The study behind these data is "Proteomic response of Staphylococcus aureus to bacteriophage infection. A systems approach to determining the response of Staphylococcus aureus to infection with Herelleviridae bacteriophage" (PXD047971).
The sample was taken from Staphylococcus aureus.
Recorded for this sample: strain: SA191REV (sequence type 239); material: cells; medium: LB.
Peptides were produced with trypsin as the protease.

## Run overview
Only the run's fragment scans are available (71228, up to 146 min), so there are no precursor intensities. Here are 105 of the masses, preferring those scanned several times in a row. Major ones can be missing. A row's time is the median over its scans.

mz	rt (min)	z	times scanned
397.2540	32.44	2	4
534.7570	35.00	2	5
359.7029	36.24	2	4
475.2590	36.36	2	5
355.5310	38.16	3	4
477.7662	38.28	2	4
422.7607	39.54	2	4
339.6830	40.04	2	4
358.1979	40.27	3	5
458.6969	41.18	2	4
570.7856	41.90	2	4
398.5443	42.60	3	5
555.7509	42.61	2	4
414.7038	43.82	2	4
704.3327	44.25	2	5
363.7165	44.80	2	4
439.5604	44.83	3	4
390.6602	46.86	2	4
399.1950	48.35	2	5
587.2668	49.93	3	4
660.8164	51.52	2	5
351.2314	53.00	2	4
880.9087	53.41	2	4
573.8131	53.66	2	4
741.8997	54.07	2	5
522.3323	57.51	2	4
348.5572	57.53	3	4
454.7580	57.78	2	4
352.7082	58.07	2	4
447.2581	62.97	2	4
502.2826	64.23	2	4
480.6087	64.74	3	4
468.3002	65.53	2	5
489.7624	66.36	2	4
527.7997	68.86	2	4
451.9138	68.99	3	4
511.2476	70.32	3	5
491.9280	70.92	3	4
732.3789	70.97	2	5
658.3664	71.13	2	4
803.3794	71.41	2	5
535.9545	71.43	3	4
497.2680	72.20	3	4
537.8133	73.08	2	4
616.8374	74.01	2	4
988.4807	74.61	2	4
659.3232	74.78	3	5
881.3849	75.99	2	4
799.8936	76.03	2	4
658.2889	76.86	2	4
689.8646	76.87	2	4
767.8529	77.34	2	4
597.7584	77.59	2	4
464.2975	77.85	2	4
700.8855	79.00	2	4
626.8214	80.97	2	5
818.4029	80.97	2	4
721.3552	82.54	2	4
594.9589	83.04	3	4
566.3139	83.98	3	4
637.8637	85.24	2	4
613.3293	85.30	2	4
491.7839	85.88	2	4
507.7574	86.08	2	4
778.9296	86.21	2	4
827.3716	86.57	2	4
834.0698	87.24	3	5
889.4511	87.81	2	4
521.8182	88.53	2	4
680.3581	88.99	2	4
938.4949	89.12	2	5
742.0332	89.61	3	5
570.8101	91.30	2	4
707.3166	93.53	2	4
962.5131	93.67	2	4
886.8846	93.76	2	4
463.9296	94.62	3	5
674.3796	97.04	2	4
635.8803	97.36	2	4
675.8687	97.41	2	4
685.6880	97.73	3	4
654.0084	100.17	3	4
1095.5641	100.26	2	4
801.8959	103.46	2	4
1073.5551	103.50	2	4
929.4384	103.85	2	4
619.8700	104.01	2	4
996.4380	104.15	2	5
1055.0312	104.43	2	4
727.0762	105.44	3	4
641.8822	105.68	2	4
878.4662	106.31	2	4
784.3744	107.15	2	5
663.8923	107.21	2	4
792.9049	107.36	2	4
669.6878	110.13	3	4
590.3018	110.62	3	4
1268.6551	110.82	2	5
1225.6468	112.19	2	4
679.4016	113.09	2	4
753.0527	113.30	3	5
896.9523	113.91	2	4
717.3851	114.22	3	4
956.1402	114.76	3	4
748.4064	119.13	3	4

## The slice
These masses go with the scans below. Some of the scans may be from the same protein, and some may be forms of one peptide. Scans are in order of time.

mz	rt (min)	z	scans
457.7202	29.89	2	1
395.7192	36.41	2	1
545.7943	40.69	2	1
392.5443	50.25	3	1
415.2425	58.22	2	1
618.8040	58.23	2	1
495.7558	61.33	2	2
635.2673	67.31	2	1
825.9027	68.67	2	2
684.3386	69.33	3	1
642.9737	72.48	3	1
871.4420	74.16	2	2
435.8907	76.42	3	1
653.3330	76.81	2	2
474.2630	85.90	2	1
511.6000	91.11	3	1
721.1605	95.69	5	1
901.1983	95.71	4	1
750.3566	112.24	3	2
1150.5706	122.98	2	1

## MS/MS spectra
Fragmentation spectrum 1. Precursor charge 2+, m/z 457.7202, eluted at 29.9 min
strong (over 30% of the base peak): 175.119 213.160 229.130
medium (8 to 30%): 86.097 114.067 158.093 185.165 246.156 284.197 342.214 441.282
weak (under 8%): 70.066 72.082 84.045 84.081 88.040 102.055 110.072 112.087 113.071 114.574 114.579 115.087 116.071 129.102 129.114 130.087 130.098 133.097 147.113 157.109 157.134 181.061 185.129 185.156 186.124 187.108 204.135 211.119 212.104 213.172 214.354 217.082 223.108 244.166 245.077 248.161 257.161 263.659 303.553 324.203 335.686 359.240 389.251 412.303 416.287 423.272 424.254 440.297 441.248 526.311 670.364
Peak labels: 175.12 (y1 +R); 389.25 (y3 +TL); 526.31 (y4 +H); 263.66 (y4²⁺); 670.36 (y6 +GS); 335.69 (y6²⁺); 245.08 (b2 +DE); 157.11 (y1-H2O); 158.09 (y1-NH3); 88.04 (a1); 217.08 (a2); 84.05 (Imm-E-H2O); 86.10 (Imm-L/I); 102.06 (Imm-E); 110.07 (Imm-H); 112.09 (Imm-R-NH3); 129.11 (Imm-R)
Suggested sequence: DEGSHTLR
Reliability: 95%

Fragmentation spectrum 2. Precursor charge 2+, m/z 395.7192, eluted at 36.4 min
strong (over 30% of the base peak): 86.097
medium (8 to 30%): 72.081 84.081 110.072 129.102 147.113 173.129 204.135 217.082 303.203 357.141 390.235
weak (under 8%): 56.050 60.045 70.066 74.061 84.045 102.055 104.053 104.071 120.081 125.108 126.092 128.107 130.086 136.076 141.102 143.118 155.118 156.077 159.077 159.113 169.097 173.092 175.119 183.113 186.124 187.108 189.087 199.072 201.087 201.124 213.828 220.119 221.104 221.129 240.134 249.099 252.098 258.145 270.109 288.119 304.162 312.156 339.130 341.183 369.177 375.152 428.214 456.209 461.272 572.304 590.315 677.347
Peak labels: 147.11 (y1 +K); 204.14 (y2 +G); 303.20 (y3 +V); 390.24 (y4 +S); 461.27 (y5 +A); 590.32 (y6 +E); 677.35 (y7 +S); 201.12 (b2 +LS); 129.10 (y1-H2O); 130.09 (y1-NH3); 186.12 (y2-H2O); 187.11 (y2-NH3); 572.30 (y6-H2O); 183.11 (b2-H2O); 312.16 (b3-H2O); 173.13 (a2); 159.08 (internal AS); 173.09 (internal EA-CO); 189.09 (internal SE-CO); 199.07 (internal SE-H2O); 201.09 (internal EA); 217.08 (internal SE); 240.13 (internal ASV-H2O); 258.15 (internal ASV); 270.11 (internal SEA-H2O); 288.12 (internal SEA); 375.15 (internal SEAS); 60.05 (Imm-S); 72.08 (Imm-V); 84.05 (Imm-E-H2O); 84.08 (Imm-K-NH3); 86.10 (Imm-L/I); 102.06 (Imm-E)
Suggested sequence: LSEASVGK
Reliability: 99%

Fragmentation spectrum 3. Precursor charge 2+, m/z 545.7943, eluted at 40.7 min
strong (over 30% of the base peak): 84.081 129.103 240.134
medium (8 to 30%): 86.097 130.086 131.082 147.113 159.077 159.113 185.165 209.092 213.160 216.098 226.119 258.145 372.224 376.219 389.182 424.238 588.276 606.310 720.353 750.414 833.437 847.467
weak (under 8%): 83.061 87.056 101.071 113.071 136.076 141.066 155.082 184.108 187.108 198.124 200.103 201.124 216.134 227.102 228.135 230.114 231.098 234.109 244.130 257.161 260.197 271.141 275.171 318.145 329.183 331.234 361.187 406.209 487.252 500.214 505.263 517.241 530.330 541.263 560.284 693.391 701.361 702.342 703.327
Peak labels: 147.11 (y1 +K); 260.20 (y2 +I); 331.23 (y3 +A); 530.33 (y5 +AQ); 693.39 (y6 +Y); 750.41 (y7 +G); 847.47 (y8 +P); 424.24 (y8²⁺); 244.13 (b2 +DK); 129.10 (y1-H2O); 130.09 (y1-NH3); 226.12 (b2-H2O); 227.10 (b2-NH3); 216.13 (a2); 271.14 (internal AQA); 318.15 (internal PGY); 389.18 (internal PGYA); 517.24 (internal PGYAQ); 588.28 (internal PGYAQA); 84.08 (Imm-K-NH3); 86.10 (Imm-L/I); 101.07 (Imm-Q); 136.08 (Imm-Y)
Suggested sequence: DKPGYAQAIK
Reliability: 90%

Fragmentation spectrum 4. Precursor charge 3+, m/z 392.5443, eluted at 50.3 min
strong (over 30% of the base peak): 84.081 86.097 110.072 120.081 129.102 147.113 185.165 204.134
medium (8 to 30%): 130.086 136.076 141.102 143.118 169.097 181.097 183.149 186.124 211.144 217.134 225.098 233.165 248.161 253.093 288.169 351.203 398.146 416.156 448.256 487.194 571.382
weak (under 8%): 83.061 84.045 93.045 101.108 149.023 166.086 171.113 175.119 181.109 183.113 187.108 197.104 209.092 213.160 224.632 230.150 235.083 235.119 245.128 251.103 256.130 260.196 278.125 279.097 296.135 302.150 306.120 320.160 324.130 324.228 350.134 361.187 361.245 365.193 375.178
Peak labels: 147.11 (y1 +K); 204.13 (y2 +G); 351.20 (y3 +F); 448.26 (y4 +P); 224.63 (y4²⁺); 253.09 (b2 +HD); 416.16 (b3 +Y); 487.19 (b4 +A); 129.10 (y1-H2O); 130.09 (y1-NH3); 186.12 (y2-H2O); 187.11 (y2-NH3); 235.08 (b2-H2O); 398.15 (b3-H2O); 225.10 (a2); 217.13 (internal PF-CO); 245.13 (internal PF); 251.10 (internal DY-CO); 279.10 (internal DY); 302.15 (internal PFG); 350.13 (internal DYA); 84.08 (Imm-K-NH3); 86.10 (Imm-L/I); 101.11 (Imm-K); 110.07 (Imm-H); 120.08 (Imm-F); 136.08 (Imm-Y)
Suggested sequence: HDYALKPFGK
Reliability: 99%

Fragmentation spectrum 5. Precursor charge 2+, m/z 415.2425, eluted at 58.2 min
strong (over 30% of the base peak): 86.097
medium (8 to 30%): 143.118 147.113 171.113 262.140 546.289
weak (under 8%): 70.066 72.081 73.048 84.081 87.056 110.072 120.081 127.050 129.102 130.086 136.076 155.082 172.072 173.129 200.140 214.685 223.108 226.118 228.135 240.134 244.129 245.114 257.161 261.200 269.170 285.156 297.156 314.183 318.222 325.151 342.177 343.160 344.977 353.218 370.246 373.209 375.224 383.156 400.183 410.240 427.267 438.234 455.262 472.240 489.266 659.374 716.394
Peak labels: 147.11 (y1 +K); 262.14 (y2 +D); 375.22 (y3 +I); 489.27 (y4 +N); 546.29 (y5 +G); 659.37 (y6 +L); 716.39 (y7 +G); 171.11 (b2 +LG); 455.26 (b5 +LGN); 129.10 (y1-H2O); 130.09 (y1-NH3); 244.13 (y2-H2O); 245.11 (y2-NH3); 472.24 (y4-NH3); 438.23 (b5-NH3); 143.12 (a2); 427.27 (a5); 172.07 (internal GN); 200.14 (internal NI-CO); 228.14 (internal NI); 285.16 (internal LGN); 342.18 (internal GLGN); 343.16 (internal NID); 400.18 (internal GNID); 84.08 (Imm-K-NH3); 86.10 (Imm-L/I); 87.06 (Imm-N)
Suggested sequence: LGLGNIDK
Reliability: 99%

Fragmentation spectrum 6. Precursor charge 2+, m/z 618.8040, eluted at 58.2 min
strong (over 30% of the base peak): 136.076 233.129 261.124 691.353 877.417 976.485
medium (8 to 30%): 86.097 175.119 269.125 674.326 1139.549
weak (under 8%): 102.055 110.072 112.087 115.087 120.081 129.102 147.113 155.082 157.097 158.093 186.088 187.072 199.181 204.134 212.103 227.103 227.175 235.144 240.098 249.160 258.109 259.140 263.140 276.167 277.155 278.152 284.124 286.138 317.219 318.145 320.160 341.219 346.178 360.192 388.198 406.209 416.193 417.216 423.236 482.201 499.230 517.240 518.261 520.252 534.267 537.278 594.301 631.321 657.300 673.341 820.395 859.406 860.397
Peak labels: 175.12 (y1 +R); 276.17 (y2 +T); 423.24 (y3 +F); 537.28 (y4 +N); 594.30 (y5 +G); 691.35 (y6 +P); 346.18 (y6²⁺); 820.40 (y7 +E); 877.42 (y8 +G); 976.49 (y9 +V); 1139.55 (y10 +Y); 261.12 (b2 +PY); 360.19 (b3 +V); 417.22 (b4 +G); 158.09 (y1-NH3); 259.14 (y2-NH3); 406.21 (y3-NH3); 520.25 (y4-NH3); 673.34 (y6-H2O); 674.33 (y6-NH3); 859.41 (y8-H2O); 860.40 (y8-NH3); 233.13 (a2); 129.10 (internal VG-CO); 155.08 (internal PG); 157.10 (internal VG); 187.07 (internal GE); 227.10 (internal EP); 235.14 (internal YV-CO); 263.14 (internal YV); 269.13 (internal PGN); 284.12 (internal GEP); 286.14 (internal VGE); 320.16 (internal YVG); 416.19 (internal PGNF); 517.24 (internal PGNFT); 102.06 (Imm-E); 112.09 (Imm-R-NH3); 120.08 (Imm-F); 136.08 (Imm-Y)
Suggested sequence: PYVGEPGNFTR
Reliability: 99%

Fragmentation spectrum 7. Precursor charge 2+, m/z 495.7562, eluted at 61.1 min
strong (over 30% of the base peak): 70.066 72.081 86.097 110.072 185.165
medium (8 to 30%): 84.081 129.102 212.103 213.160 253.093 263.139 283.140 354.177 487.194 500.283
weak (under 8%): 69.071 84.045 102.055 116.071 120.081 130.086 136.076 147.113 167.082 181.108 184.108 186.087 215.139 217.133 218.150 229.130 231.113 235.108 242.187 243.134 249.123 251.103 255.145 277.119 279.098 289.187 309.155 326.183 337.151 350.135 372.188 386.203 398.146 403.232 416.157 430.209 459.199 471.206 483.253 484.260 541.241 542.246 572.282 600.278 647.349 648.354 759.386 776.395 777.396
Peak labels: 263.14 (y2 +PF); 253.09 (b2 +HD); 416.16 (b3 +Y); 487.19 (b4 +A); 600.28 (b5 +L); 398.15 (b3-H2O); 459.20 (a4); 572.28 (a5); 350.14 (internal DYA); 70.07 (Imm-P); 84.08 (Imm-K-NH3); 86.10 (Imm-L/I); 110.07 (Imm-H); 120.08 (Imm-F); 136.08 (Imm-Y)
Suggested sequence: HDYALKPF
Reliability: 45%

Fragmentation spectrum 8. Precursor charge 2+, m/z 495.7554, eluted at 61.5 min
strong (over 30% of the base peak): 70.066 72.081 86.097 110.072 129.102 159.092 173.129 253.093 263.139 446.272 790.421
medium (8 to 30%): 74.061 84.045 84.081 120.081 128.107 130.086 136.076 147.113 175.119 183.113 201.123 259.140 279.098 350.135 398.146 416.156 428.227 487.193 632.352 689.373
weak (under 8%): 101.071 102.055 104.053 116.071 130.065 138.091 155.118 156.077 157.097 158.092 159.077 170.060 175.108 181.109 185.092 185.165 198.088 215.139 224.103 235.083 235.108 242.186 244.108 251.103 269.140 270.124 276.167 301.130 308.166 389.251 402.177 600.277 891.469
Compared with scan 4, the neutral mass is about 185.11 Da lighter. The peaks in common include scan 4's b2, b3 and b4. Shifted by that mass: scan 4's y4 to 263.14 (y2 here).
Peak labels: 263.14 (y2 +PF); 253.09 (b2 +HD); 416.16 (b3 +Y); 487.19 (b4 +A); 600.28 (b5 +L); 235.08 (b2-H2O); 398.15 (b3-H2O); 350.14 (internal DYA); 70.07 (Imm-P); 84.08 (Imm-K-NH3); 86.10 (Imm-L/I); 110.07 (Imm-H); 120.08 (Imm-F); 136.08 (Imm-Y)
Suggested sequence: HDYALKPF
Reliability: 95%

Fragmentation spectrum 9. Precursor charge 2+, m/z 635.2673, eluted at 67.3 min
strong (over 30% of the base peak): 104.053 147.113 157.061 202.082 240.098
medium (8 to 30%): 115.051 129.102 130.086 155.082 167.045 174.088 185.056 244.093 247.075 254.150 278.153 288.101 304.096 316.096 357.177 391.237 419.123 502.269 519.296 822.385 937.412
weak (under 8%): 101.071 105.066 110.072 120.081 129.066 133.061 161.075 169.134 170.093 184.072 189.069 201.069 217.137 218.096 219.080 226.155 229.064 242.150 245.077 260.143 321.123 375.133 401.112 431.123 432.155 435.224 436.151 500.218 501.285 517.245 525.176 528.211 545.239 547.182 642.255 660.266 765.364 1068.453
Peak labels: 147.11 (y1 +K); 278.15 (y2 +M); 391.24 (y3 +L); 519.30 (y4 +Q); 765.36 (y6 +MD); 822.39 (y7 +G); 937.41 (y8 +D); 1068.45 (y9 +M); 202.08 (b2 +SN); 129.10 (y1-H2O); 130.09 (y1-NH3); 260.14 (y2-H2O); 501.29 (y4-H2O); 502.27 (y4-NH3); 184.07 (b2-H2O); 185.06 (b2-NH3); 316.10 (b3-NH3); 431.12 (b4-NH3); 174.09 (a2); 161.08 (internal GM-CO); 189.07 (internal GM); 219.08 (internal MD-CO); 242.15 (internal QL); 244.09 (internal DQ); 247.08 (internal MD); 304.10 (internal MDG); 357.18 (internal DQL); 375.13 (internal MDQ); 419.12 (internal DGMD); 432.16 (internal GMDQ); 101.07 (Imm-Q); 104.05 (Imm-M)
Suggested sequence: SNMDGMDQLMK
Reliability: 99%

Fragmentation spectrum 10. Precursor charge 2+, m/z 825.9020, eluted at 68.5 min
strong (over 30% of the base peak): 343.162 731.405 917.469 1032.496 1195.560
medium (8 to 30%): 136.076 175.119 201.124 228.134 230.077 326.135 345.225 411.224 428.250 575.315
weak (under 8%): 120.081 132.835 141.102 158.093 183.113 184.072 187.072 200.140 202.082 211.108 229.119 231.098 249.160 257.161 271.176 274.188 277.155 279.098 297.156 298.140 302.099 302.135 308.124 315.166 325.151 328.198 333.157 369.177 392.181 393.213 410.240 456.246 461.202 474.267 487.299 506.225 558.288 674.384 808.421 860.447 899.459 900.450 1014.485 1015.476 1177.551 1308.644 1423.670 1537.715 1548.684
Peak labels: 175.12 (y1 +R); 274.19 (y2 +V); 345.23 (y3 +A); 474.27 (y4 +E); 575.32 (y5 +T); 674.38 (y6 +V); 731.41 (y7 +G); 860.45 (y8 +E); 917.47 (y9 +G); 1032.50 (y10 +D); 1195.56 (y11 +Y); 1308.64 (y12 +I); 1423.67 (y13 +D); 1537.72 (y14 +N); 228.13 (b2 +IN); 343.16 (b3 +D); 456.25 (b4 +I); 158.09 (y1-NH3); 257.16 (y2-NH3); 328.20 (y3-NH3); 558.29 (y5-NH3); 899.46 (y9-H2O); 900.45 (y9-NH3); 1014.49 (y10-H2O); 1015.48 (y10-NH3); 211.11 (b2-NH3); 325.15 (b3-H2O); 326.14 (b3-NH3); 200.14 (a2); 315.17 (a3); 428.25 (a4); 183.11 (internal VT-H2O); 187.07 (internal GE); 201.12 (internal VT); 202.08 (internal ND-CO); 229.12 (internal DI); 230.08 (internal ND); 231.10 (internal TE); 249.16 (internal IY-CO); 277.16 (internal IY); 279.10 (internal YD); 302.10 (internal DGE); 302.14 (internal TEA); 392.18 (internal DIY); 506.23 (internal NDIY); 136.08 (Imm-Y)
Suggested sequence: INDIYDGEGVTEAVR
Reliability: 99%

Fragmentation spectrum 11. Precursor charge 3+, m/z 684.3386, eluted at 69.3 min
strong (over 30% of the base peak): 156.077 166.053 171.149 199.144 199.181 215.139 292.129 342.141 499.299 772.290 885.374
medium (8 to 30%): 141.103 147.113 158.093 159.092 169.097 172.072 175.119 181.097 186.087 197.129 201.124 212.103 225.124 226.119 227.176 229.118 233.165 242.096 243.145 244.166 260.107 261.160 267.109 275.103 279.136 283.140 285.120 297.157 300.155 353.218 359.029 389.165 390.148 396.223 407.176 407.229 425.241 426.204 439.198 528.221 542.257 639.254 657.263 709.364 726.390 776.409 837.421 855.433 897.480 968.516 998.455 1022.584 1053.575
Peak labels: 156.08 (y1 +H); 285.12 (y2 +E); 342.14 (y3 +G); 528.22 (y4 +W); 657.26 (y5 +E); 772.29 (y6 +D); 885.37 (y7 +I); 998.46 (y8 +I); 199.14 (b2 +VV); 1053.58 (b11); 267.11 (y2-H2O); 639.25 (y5-H2O); 171.15 (a2); 542.26 (internal PASGTQ); 159.09 (Imm-W)
Suggested sequence: VVANKPASGTQIIDEWGEH
Reliability: 90%

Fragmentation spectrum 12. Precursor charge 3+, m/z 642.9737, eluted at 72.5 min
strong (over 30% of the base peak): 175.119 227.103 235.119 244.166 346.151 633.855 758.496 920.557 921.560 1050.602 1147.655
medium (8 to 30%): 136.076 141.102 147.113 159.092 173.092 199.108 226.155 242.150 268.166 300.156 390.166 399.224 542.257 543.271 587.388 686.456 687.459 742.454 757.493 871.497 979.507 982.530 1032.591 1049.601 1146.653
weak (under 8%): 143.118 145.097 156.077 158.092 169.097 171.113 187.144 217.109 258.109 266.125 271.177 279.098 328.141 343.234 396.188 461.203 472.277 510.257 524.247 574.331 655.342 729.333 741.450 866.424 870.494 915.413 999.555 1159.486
Peak labels: 147.11 (y1 +K); 543.27 (y4 +HQM); 729.33 (y6 +GE); 915.41 (y7 +W); 1159.49 (y9 +DE); 169.10 (b2 +PA); 542.26 (b6); 655.34 (b7 +I); 396.19 (b5-H2O); 524.25 (b6-H2O); 866.42 (b9-NH3); 141.10 (a2); 159.09 (Imm-W)
Suggested sequence: PASGTQIIDEWGEHQMK
Reliability: 90%

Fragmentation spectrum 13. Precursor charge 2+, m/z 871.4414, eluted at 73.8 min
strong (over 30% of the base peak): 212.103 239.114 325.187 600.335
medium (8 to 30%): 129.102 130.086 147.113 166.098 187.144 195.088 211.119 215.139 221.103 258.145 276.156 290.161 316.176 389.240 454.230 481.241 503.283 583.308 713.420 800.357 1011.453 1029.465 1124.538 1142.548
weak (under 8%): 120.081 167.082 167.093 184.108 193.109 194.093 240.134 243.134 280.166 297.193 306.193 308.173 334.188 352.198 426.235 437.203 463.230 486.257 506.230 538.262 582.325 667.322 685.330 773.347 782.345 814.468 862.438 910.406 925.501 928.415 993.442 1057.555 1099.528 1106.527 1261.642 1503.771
Peak labels: 147.11 (y1 +K); 276.16 (y2 +E); 389.24 (y3 +L); 503.28 (y4 +N); 600.34 (y5 +P); 713.42 (y6 +L); 814.47 (y7 +T); 1057.56 (y9 +DQ); 1261.64 (y11 +GF); 1503.77 (y13 +LE); 239.11 (b2 +HT); 352.20 (b3 +L); 481.24 (b4 +E); 538.26 (b5 +G); 685.33 (b6 +F); 800.36 (b7 +D); 928.42 (b8 +Q); 1029.47 (b9 +T); 1142.55 (b10 +L); 129.10 (y1-H2O); 130.09 (y1-NH3); 258.15 (y2-H2O); 486.26 (y4-NH3); 582.33 (y5-H2O); 583.31 (y5-NH3); 925.50 (y8-NH3); 221.10 (b2-H2O); 334.19 (b3-H2O); 463.23 (b4-H2O); 667.32 (b6-H2O); 782.35 (b7-H2O); 910.41 (b8-H2O); 1011.45 (b9-H2O); 506.23 (b9-H2O²⁺); 1124.54 (b10-H2O); 211.12 (a2); 862.44 (p-H2O²⁺); 184.11 (internal PN-CO); 187.14 (internal TL-CO); 212.10 (internal PN); 215.14 (internal TL); 243.13 (internal LE); 325.19 (internal LPN); 426.24 (internal TLPN); 454.23 (internal PNLE); 120.08 (Imm-F)
Suggested sequence: HTLEGFDQTLPNLEK
Reliability: 99%

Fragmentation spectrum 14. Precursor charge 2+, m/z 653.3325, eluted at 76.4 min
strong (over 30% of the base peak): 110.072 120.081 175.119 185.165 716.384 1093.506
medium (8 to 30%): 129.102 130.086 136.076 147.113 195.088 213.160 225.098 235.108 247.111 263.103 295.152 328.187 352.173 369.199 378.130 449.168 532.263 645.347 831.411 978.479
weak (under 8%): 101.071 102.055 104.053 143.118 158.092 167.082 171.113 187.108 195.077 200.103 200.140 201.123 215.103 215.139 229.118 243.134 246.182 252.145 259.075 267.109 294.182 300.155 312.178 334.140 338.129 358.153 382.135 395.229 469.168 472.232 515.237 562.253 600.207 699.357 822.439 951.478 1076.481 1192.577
Peak labels: 175.12 (y1 +R); 312.18 (y2 +H); 369.20 (y3 +G); 532.26 (y4 +Y); 645.35 (y5 +L); 716.38 (y6 +A); 831.41 (y7 +D); 978.48 (y8 +F); 1093.51 (y9 +D); 1192.58 (y10 +V); 213.16 (b2 +LV); 328.19 (b3 +D); 158.09 (y1-NH3); 295.15 (y2-NH3); 352.17 (y3-NH3); 515.24 (y4-NH3); 699.36 (y6-NH3); 1076.48 (y9-NH3); 185.17 (a2); 187.11 (internal VD-CO); 195.09 (internal GH); 215.10 (internal VD); 235.11 (internal DF-CO); 263.10 (internal DF); 300.16 (internal DAL); 334.14 (internal FDA); 358.15 (internal YGH); 378.13 (internal DFD); 449.17 (internal DFDA); 110.07 (Imm-H); 120.08 (Imm-F); 136.08 (Imm-Y)
Suggested sequence: LVDFDALYGHR
Reliability: 99%

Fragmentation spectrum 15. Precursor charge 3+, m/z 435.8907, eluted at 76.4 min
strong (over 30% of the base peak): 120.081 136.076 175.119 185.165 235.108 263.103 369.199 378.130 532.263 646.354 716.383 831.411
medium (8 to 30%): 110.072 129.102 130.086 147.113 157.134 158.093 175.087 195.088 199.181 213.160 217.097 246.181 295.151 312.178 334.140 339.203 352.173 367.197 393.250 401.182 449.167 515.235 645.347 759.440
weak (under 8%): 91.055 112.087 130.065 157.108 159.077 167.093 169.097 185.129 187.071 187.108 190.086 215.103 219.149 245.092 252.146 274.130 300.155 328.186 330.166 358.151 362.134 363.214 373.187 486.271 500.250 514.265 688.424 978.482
The same neutral mass as scan 14, at another charge and at about the same time. Recurring here: that scan's y1, y2, y3, y4, y5, y6, y7 and y8.
Peak labels: 175.12 (y1 +R); 312.18 (y2 +H); 369.20 (y3 +G); 532.26 (y4 +Y); 645.35 (y5 +L); 716.38 (y6 +A); 831.41 (y7 +D); 978.48 (y8 +F); 213.16 (b2 +LV); 328.19 (b3 +D); 157.11 (y1-H2O); 158.09 (y1-NH3); 295.15 (y2-NH3); 352.17 (y3-NH3); 515.24 (y4-NH3); 185.17 (a2); 157.13 (internal AL-CO); 159.08 (internal DA-CO); 167.09 (internal GH-CO); 185.13 (internal AL); 187.07 (internal DA); 187.11 (internal VD-CO); 195.09 (internal GH); 215.10 (internal VD); 235.11 (internal DF-CO); 263.10 (internal DF); 300.16 (internal DAL); 334.14 (internal FDA); 358.15 (internal YGH); 378.13 (internal DFD); 449.17 (internal DFDA); 110.07 (Imm-H); 112.09 (Imm-R-NH3); 120.08 (Imm-F); 136.08 (Imm-Y)
Suggested sequence: LVDFDALYGHR
Reliability: 99%

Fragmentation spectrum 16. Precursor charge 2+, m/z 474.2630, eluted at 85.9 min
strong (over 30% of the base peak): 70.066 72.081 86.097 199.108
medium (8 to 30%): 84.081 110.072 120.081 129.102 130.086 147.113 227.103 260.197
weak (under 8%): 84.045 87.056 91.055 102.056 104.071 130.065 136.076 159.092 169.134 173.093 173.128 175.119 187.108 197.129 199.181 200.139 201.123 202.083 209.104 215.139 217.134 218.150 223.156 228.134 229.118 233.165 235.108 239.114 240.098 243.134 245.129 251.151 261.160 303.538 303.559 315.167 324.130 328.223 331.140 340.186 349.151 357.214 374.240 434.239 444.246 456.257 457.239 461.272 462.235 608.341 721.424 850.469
Peak labels: 147.11 (y1 +K); 260.20 (y2 +L); 374.24 (y3 +N); 461.27 (y4 +S); 608.34 (y5 +F); 721.42 (y6 +L); 850.47 (y7 +E); 227.10 (b2 +PE); 340.19 (b3 +L); 129.10 (y1-H2O); 130.09 (y1-NH3); 357.21 (y3-NH3); 444.25 (y4-NH3); 199.11 (a2); 200.14 (internal NL-CO); 202.08 (internal SN); 215.14 (internal EL-CO); 228.13 (internal NL); 233.17 (internal LF-CO); 235.11 (internal FS); 243.13 (internal EL); 261.16 (internal LF); 315.17 (internal SNL); 331.14 (internal FSN-H2O); 349.15 (internal FSN); 462.24 (internal LFSN); 70.07 (Imm-P); 84.05 (Imm-E-H2O); 84.08 (Imm-K-NH3); 86.10 (Imm-L/I); 87.06 (Imm-N); 102.06 (Imm-E); 120.08 (Imm-F)
Suggested sequence: PELFSNLK
Reliability: 99%

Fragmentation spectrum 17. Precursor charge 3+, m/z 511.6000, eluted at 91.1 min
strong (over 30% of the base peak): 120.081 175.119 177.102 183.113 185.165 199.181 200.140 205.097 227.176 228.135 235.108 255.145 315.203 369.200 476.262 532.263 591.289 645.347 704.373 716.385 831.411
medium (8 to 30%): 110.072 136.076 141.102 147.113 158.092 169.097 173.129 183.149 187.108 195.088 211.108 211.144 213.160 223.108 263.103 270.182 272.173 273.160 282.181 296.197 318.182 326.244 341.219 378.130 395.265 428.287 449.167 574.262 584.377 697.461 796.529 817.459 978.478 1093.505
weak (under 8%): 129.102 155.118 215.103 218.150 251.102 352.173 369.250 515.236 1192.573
Compared with scan 14, the neutral mass is about 227.13 Da heavier. Shared peaks include that scan's y3, y4, y5, y6, y7, y8, y9 and y10.
Peak labels: 175.12 (y1 +R); 369.20 (y3 +GH); 532.26 (y4 +Y); 645.35 (y5 +L); 716.39 (y6 +A); 831.41 (y7 +D); 978.48 (y8 +F); 1093.51 (y9 +D); 1192.57 (y10 +V); 228.14 (b2 +LN); 341.22 (b3 +L); 158.09 (y1-NH3); 352.17 (y3-NH3); 515.24 (y4-NH3); 211.11 (b2-NH3); 200.14 (a2); 378.13 (internal DFD); 449.17 (internal DFDA); 110.07 (Imm-H); 120.08 (Imm-F); 136.08 (Imm-Y)
Suggested sequence: LNLVDFDALYGHR
Reliability: 99%

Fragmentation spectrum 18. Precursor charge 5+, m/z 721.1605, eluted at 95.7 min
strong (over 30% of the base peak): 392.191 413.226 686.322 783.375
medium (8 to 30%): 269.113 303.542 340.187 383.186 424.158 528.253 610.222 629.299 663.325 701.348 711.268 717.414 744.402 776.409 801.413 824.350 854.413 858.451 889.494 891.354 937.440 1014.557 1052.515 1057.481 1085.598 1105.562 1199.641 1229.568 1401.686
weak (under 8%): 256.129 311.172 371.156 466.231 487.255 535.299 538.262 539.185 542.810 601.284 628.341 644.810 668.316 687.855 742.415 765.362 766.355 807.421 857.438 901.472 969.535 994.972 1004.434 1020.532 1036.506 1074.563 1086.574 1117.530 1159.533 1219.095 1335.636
Peak labels: 413.23 (y3 +HTR); 528.25 (y4 +D); 629.30 (y5 +T); 686.32 (y6 +G); 783.38 (y7 +P); 392.19 (y7²⁺); 854.41 (y8 +A); 1052.52 (y10 +PT); 994.97 (y19²⁺); 340.19 (b3 +LPE); 801.41 (b7); 1401.69 (b12); 701.35 (b12²⁺); 807.42 (b14²⁺ +LV); 668.32 (y6-H2O); 765.36 (y7-H2O); 766.36 (y7-NH3); 383.19 (y7-H2O²⁺); 1335.64 (y25-H2O²⁺); 256.13 (internal PGT); 371.16 (internal PGTD); 424.16 (internal DHGN); 487.26 (internal PELF)
Suggested sequence: LPELFSNLKEDDLVIITADHGNDPTAPGTDHTR
Reliability: 90%

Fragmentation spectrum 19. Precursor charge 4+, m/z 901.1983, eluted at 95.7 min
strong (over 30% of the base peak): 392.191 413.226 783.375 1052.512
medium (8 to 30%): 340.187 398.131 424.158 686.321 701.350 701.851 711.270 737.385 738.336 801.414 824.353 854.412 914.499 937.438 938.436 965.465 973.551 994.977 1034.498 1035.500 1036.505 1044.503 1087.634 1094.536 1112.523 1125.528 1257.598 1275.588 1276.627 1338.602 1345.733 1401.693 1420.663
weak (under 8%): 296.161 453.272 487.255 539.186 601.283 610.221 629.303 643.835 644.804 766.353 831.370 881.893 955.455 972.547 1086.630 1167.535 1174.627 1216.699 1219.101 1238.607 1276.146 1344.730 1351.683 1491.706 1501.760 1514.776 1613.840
The same neutral mass as scan 18, in a different charge state and at about the same time. The peaks in common include that scan's y3, y5, y6, y7, y7²⁺, y8, y10 and y19²⁺.
Peak labels: 413.23 (y3 +HTR); 629.30 (y5 +TD); 686.32 (y6 +G); 783.38 (y7 +P); 392.19 (y7²⁺); 854.41 (y8 +A); 955.46 (y9 +T); 1052.51 (y10 +P); 1167.54 (y11 +D); 1338.60 (y13 +GN); 738.34 (y14²⁺ +H); 831.37 (y16²⁺ +AD); 881.89 (y17²⁺ +T); 938.44 (y18²⁺ +I); 994.98 (y19²⁺ +I); 1044.50 (y20²⁺ +V); 340.19 (b3 +LPE); 453.27 (b4 +L); 801.41 (b7 +FSN); 914.50 (b8 +L); 643.84 (b11²⁺ +KED); 1401.69 (b12 +D); 701.35 (b12²⁺); 1514.78 (b13 +L); 1613.84 (b14 +V); 766.35 (y7-NH3); 1034.50 (y10-H2O); 424.16 (internal DHGN); 487.26 (internal PELF); 701.85 (b12²⁺+i); 1035.50 (y10-H2O+i); 1036.51 (y10-H2O+2i)
Suggested sequence: LPELFSNLKEDDLVIITADHGNDPTAPGTDHTR
Reliability: 99%

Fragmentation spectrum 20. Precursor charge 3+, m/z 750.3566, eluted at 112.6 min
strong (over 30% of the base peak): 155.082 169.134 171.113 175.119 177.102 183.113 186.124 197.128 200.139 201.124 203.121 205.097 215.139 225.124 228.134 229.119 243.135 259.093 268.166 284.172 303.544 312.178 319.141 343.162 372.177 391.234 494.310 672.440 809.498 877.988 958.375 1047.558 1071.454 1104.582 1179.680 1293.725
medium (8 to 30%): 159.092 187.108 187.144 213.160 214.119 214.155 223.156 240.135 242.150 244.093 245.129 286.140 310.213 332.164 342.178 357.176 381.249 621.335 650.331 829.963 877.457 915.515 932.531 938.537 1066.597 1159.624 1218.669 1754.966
Peak labels: 391.23 (y3 +PFK); 650.33 (y5 +MQ); 877.46 (y7 +NI); 1047.56 (y9 +GL); 958.38 (b8); 1071.45 (b9 +I); 159.09 (Imm-W)
Suggested sequence: DTMTGHWEIMGLNIMQPFK
Reliability: 90%
Apparently also in the isolation window: GFNVQIEELIGDFYKPIHK/3 at m/z 749.73, with 205.10 (b2); 284.17 (y2); 319.14 (b3); 494.31 (y4); 932.53 (y7); 1104.58 (y9)

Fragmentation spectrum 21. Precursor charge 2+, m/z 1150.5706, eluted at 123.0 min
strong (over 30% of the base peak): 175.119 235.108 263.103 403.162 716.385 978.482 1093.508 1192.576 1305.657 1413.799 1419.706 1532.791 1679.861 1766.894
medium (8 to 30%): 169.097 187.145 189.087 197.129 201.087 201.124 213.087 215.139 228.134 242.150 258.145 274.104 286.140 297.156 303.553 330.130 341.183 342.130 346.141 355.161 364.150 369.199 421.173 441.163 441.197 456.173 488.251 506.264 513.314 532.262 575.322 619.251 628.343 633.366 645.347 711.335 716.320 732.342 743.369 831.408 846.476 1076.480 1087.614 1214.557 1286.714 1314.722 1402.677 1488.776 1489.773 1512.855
Compared with scan 17, the neutral mass is about 767.35 Da heavier. Recurring here: that scan's y3, y4, y5, y6, y7, y8, y9 and y10.
Peak labels: 175.12 (y1 +R); 369.20 (y3 +GH); 532.26 (y4 +Y); 645.35 (y5 +L); 716.39 (y6 +A); 831.41 (y7 +D); 978.48 (y8 +F); 1093.51 (y9 +D); 1192.58 (y10 +V); 1305.66 (y11 +L); 1419.71 (y12 +N); 1532.79 (y13 +L); 1679.86 (y14 +F); 1766.89 (y15 +S); 263.10 (b2 +DF); 364.15 (b3 +T); 421.17 (b4 +G); 1076.48 (y9-NH3); 1402.68 (y12-NH3); 346.14 (b3-H2O); 403.16 (b4-H2O); 235.11 (a2); 201.12 (internal IS); 228.13 (internal LN); 258.15 (internal GIS)
Suggested sequence: DFTGISFLNLVDFDALYGHR
Reliability: 99%

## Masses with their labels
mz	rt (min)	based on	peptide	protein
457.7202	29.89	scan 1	DEGSHTLR	deoB
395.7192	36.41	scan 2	LSEASVGK	deoB
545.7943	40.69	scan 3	DKPGYAQAIK	deoB
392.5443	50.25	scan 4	HDYALKPFGK	deoB
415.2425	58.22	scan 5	LGLGNIDK	deoB
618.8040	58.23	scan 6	PYVGEPGNFTR	deoB
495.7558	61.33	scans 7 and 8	HDYALKPF	deoB
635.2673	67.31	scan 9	SNMDGMDQLMK	deoB
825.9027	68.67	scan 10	INDIYDGEGVTEAVR	deoB
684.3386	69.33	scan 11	VVANKPASGTQIIDEWGEH	deoB
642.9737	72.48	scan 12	PASGTQIIDEWGEHQMK	deoB
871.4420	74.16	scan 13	HTLEGFDQTLPNLEK	deoB
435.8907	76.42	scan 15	LVDFDALYGHR	deoB
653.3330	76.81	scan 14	LVDFDALYGHR	deoB
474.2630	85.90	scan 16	PELFSNLK	deoB
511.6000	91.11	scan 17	LNLVDFDALYGHR	deoB
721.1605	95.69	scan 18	LPELFSNLKEDDLVIITADHGNDPTAPGTDHTR	deoB
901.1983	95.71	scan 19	LPELFSNLKEDDLVIITADHGNDPTAPGTDHTR	deoB
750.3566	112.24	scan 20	DTMTGHWEIMGLNIMQPFK	deoB
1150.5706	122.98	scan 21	DFTGISFLNLVDFDALYGHR	deoB

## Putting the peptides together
- Scans 1, 2, 3, 4, 5, 6, 8, 9, 10, 11, 12, 13, 14, 15, 16, 17, 18, 19, 20 and 21: 18 peptides of Phosphopentomutase (deoB, P63925). These scans cover residues 29-59, 76-102, 124-145, 198-208, 213-222, 241-255, 258-268, 273-292, 294-303 and 309-341 of its 392 residues. Scan 7 may belong here too.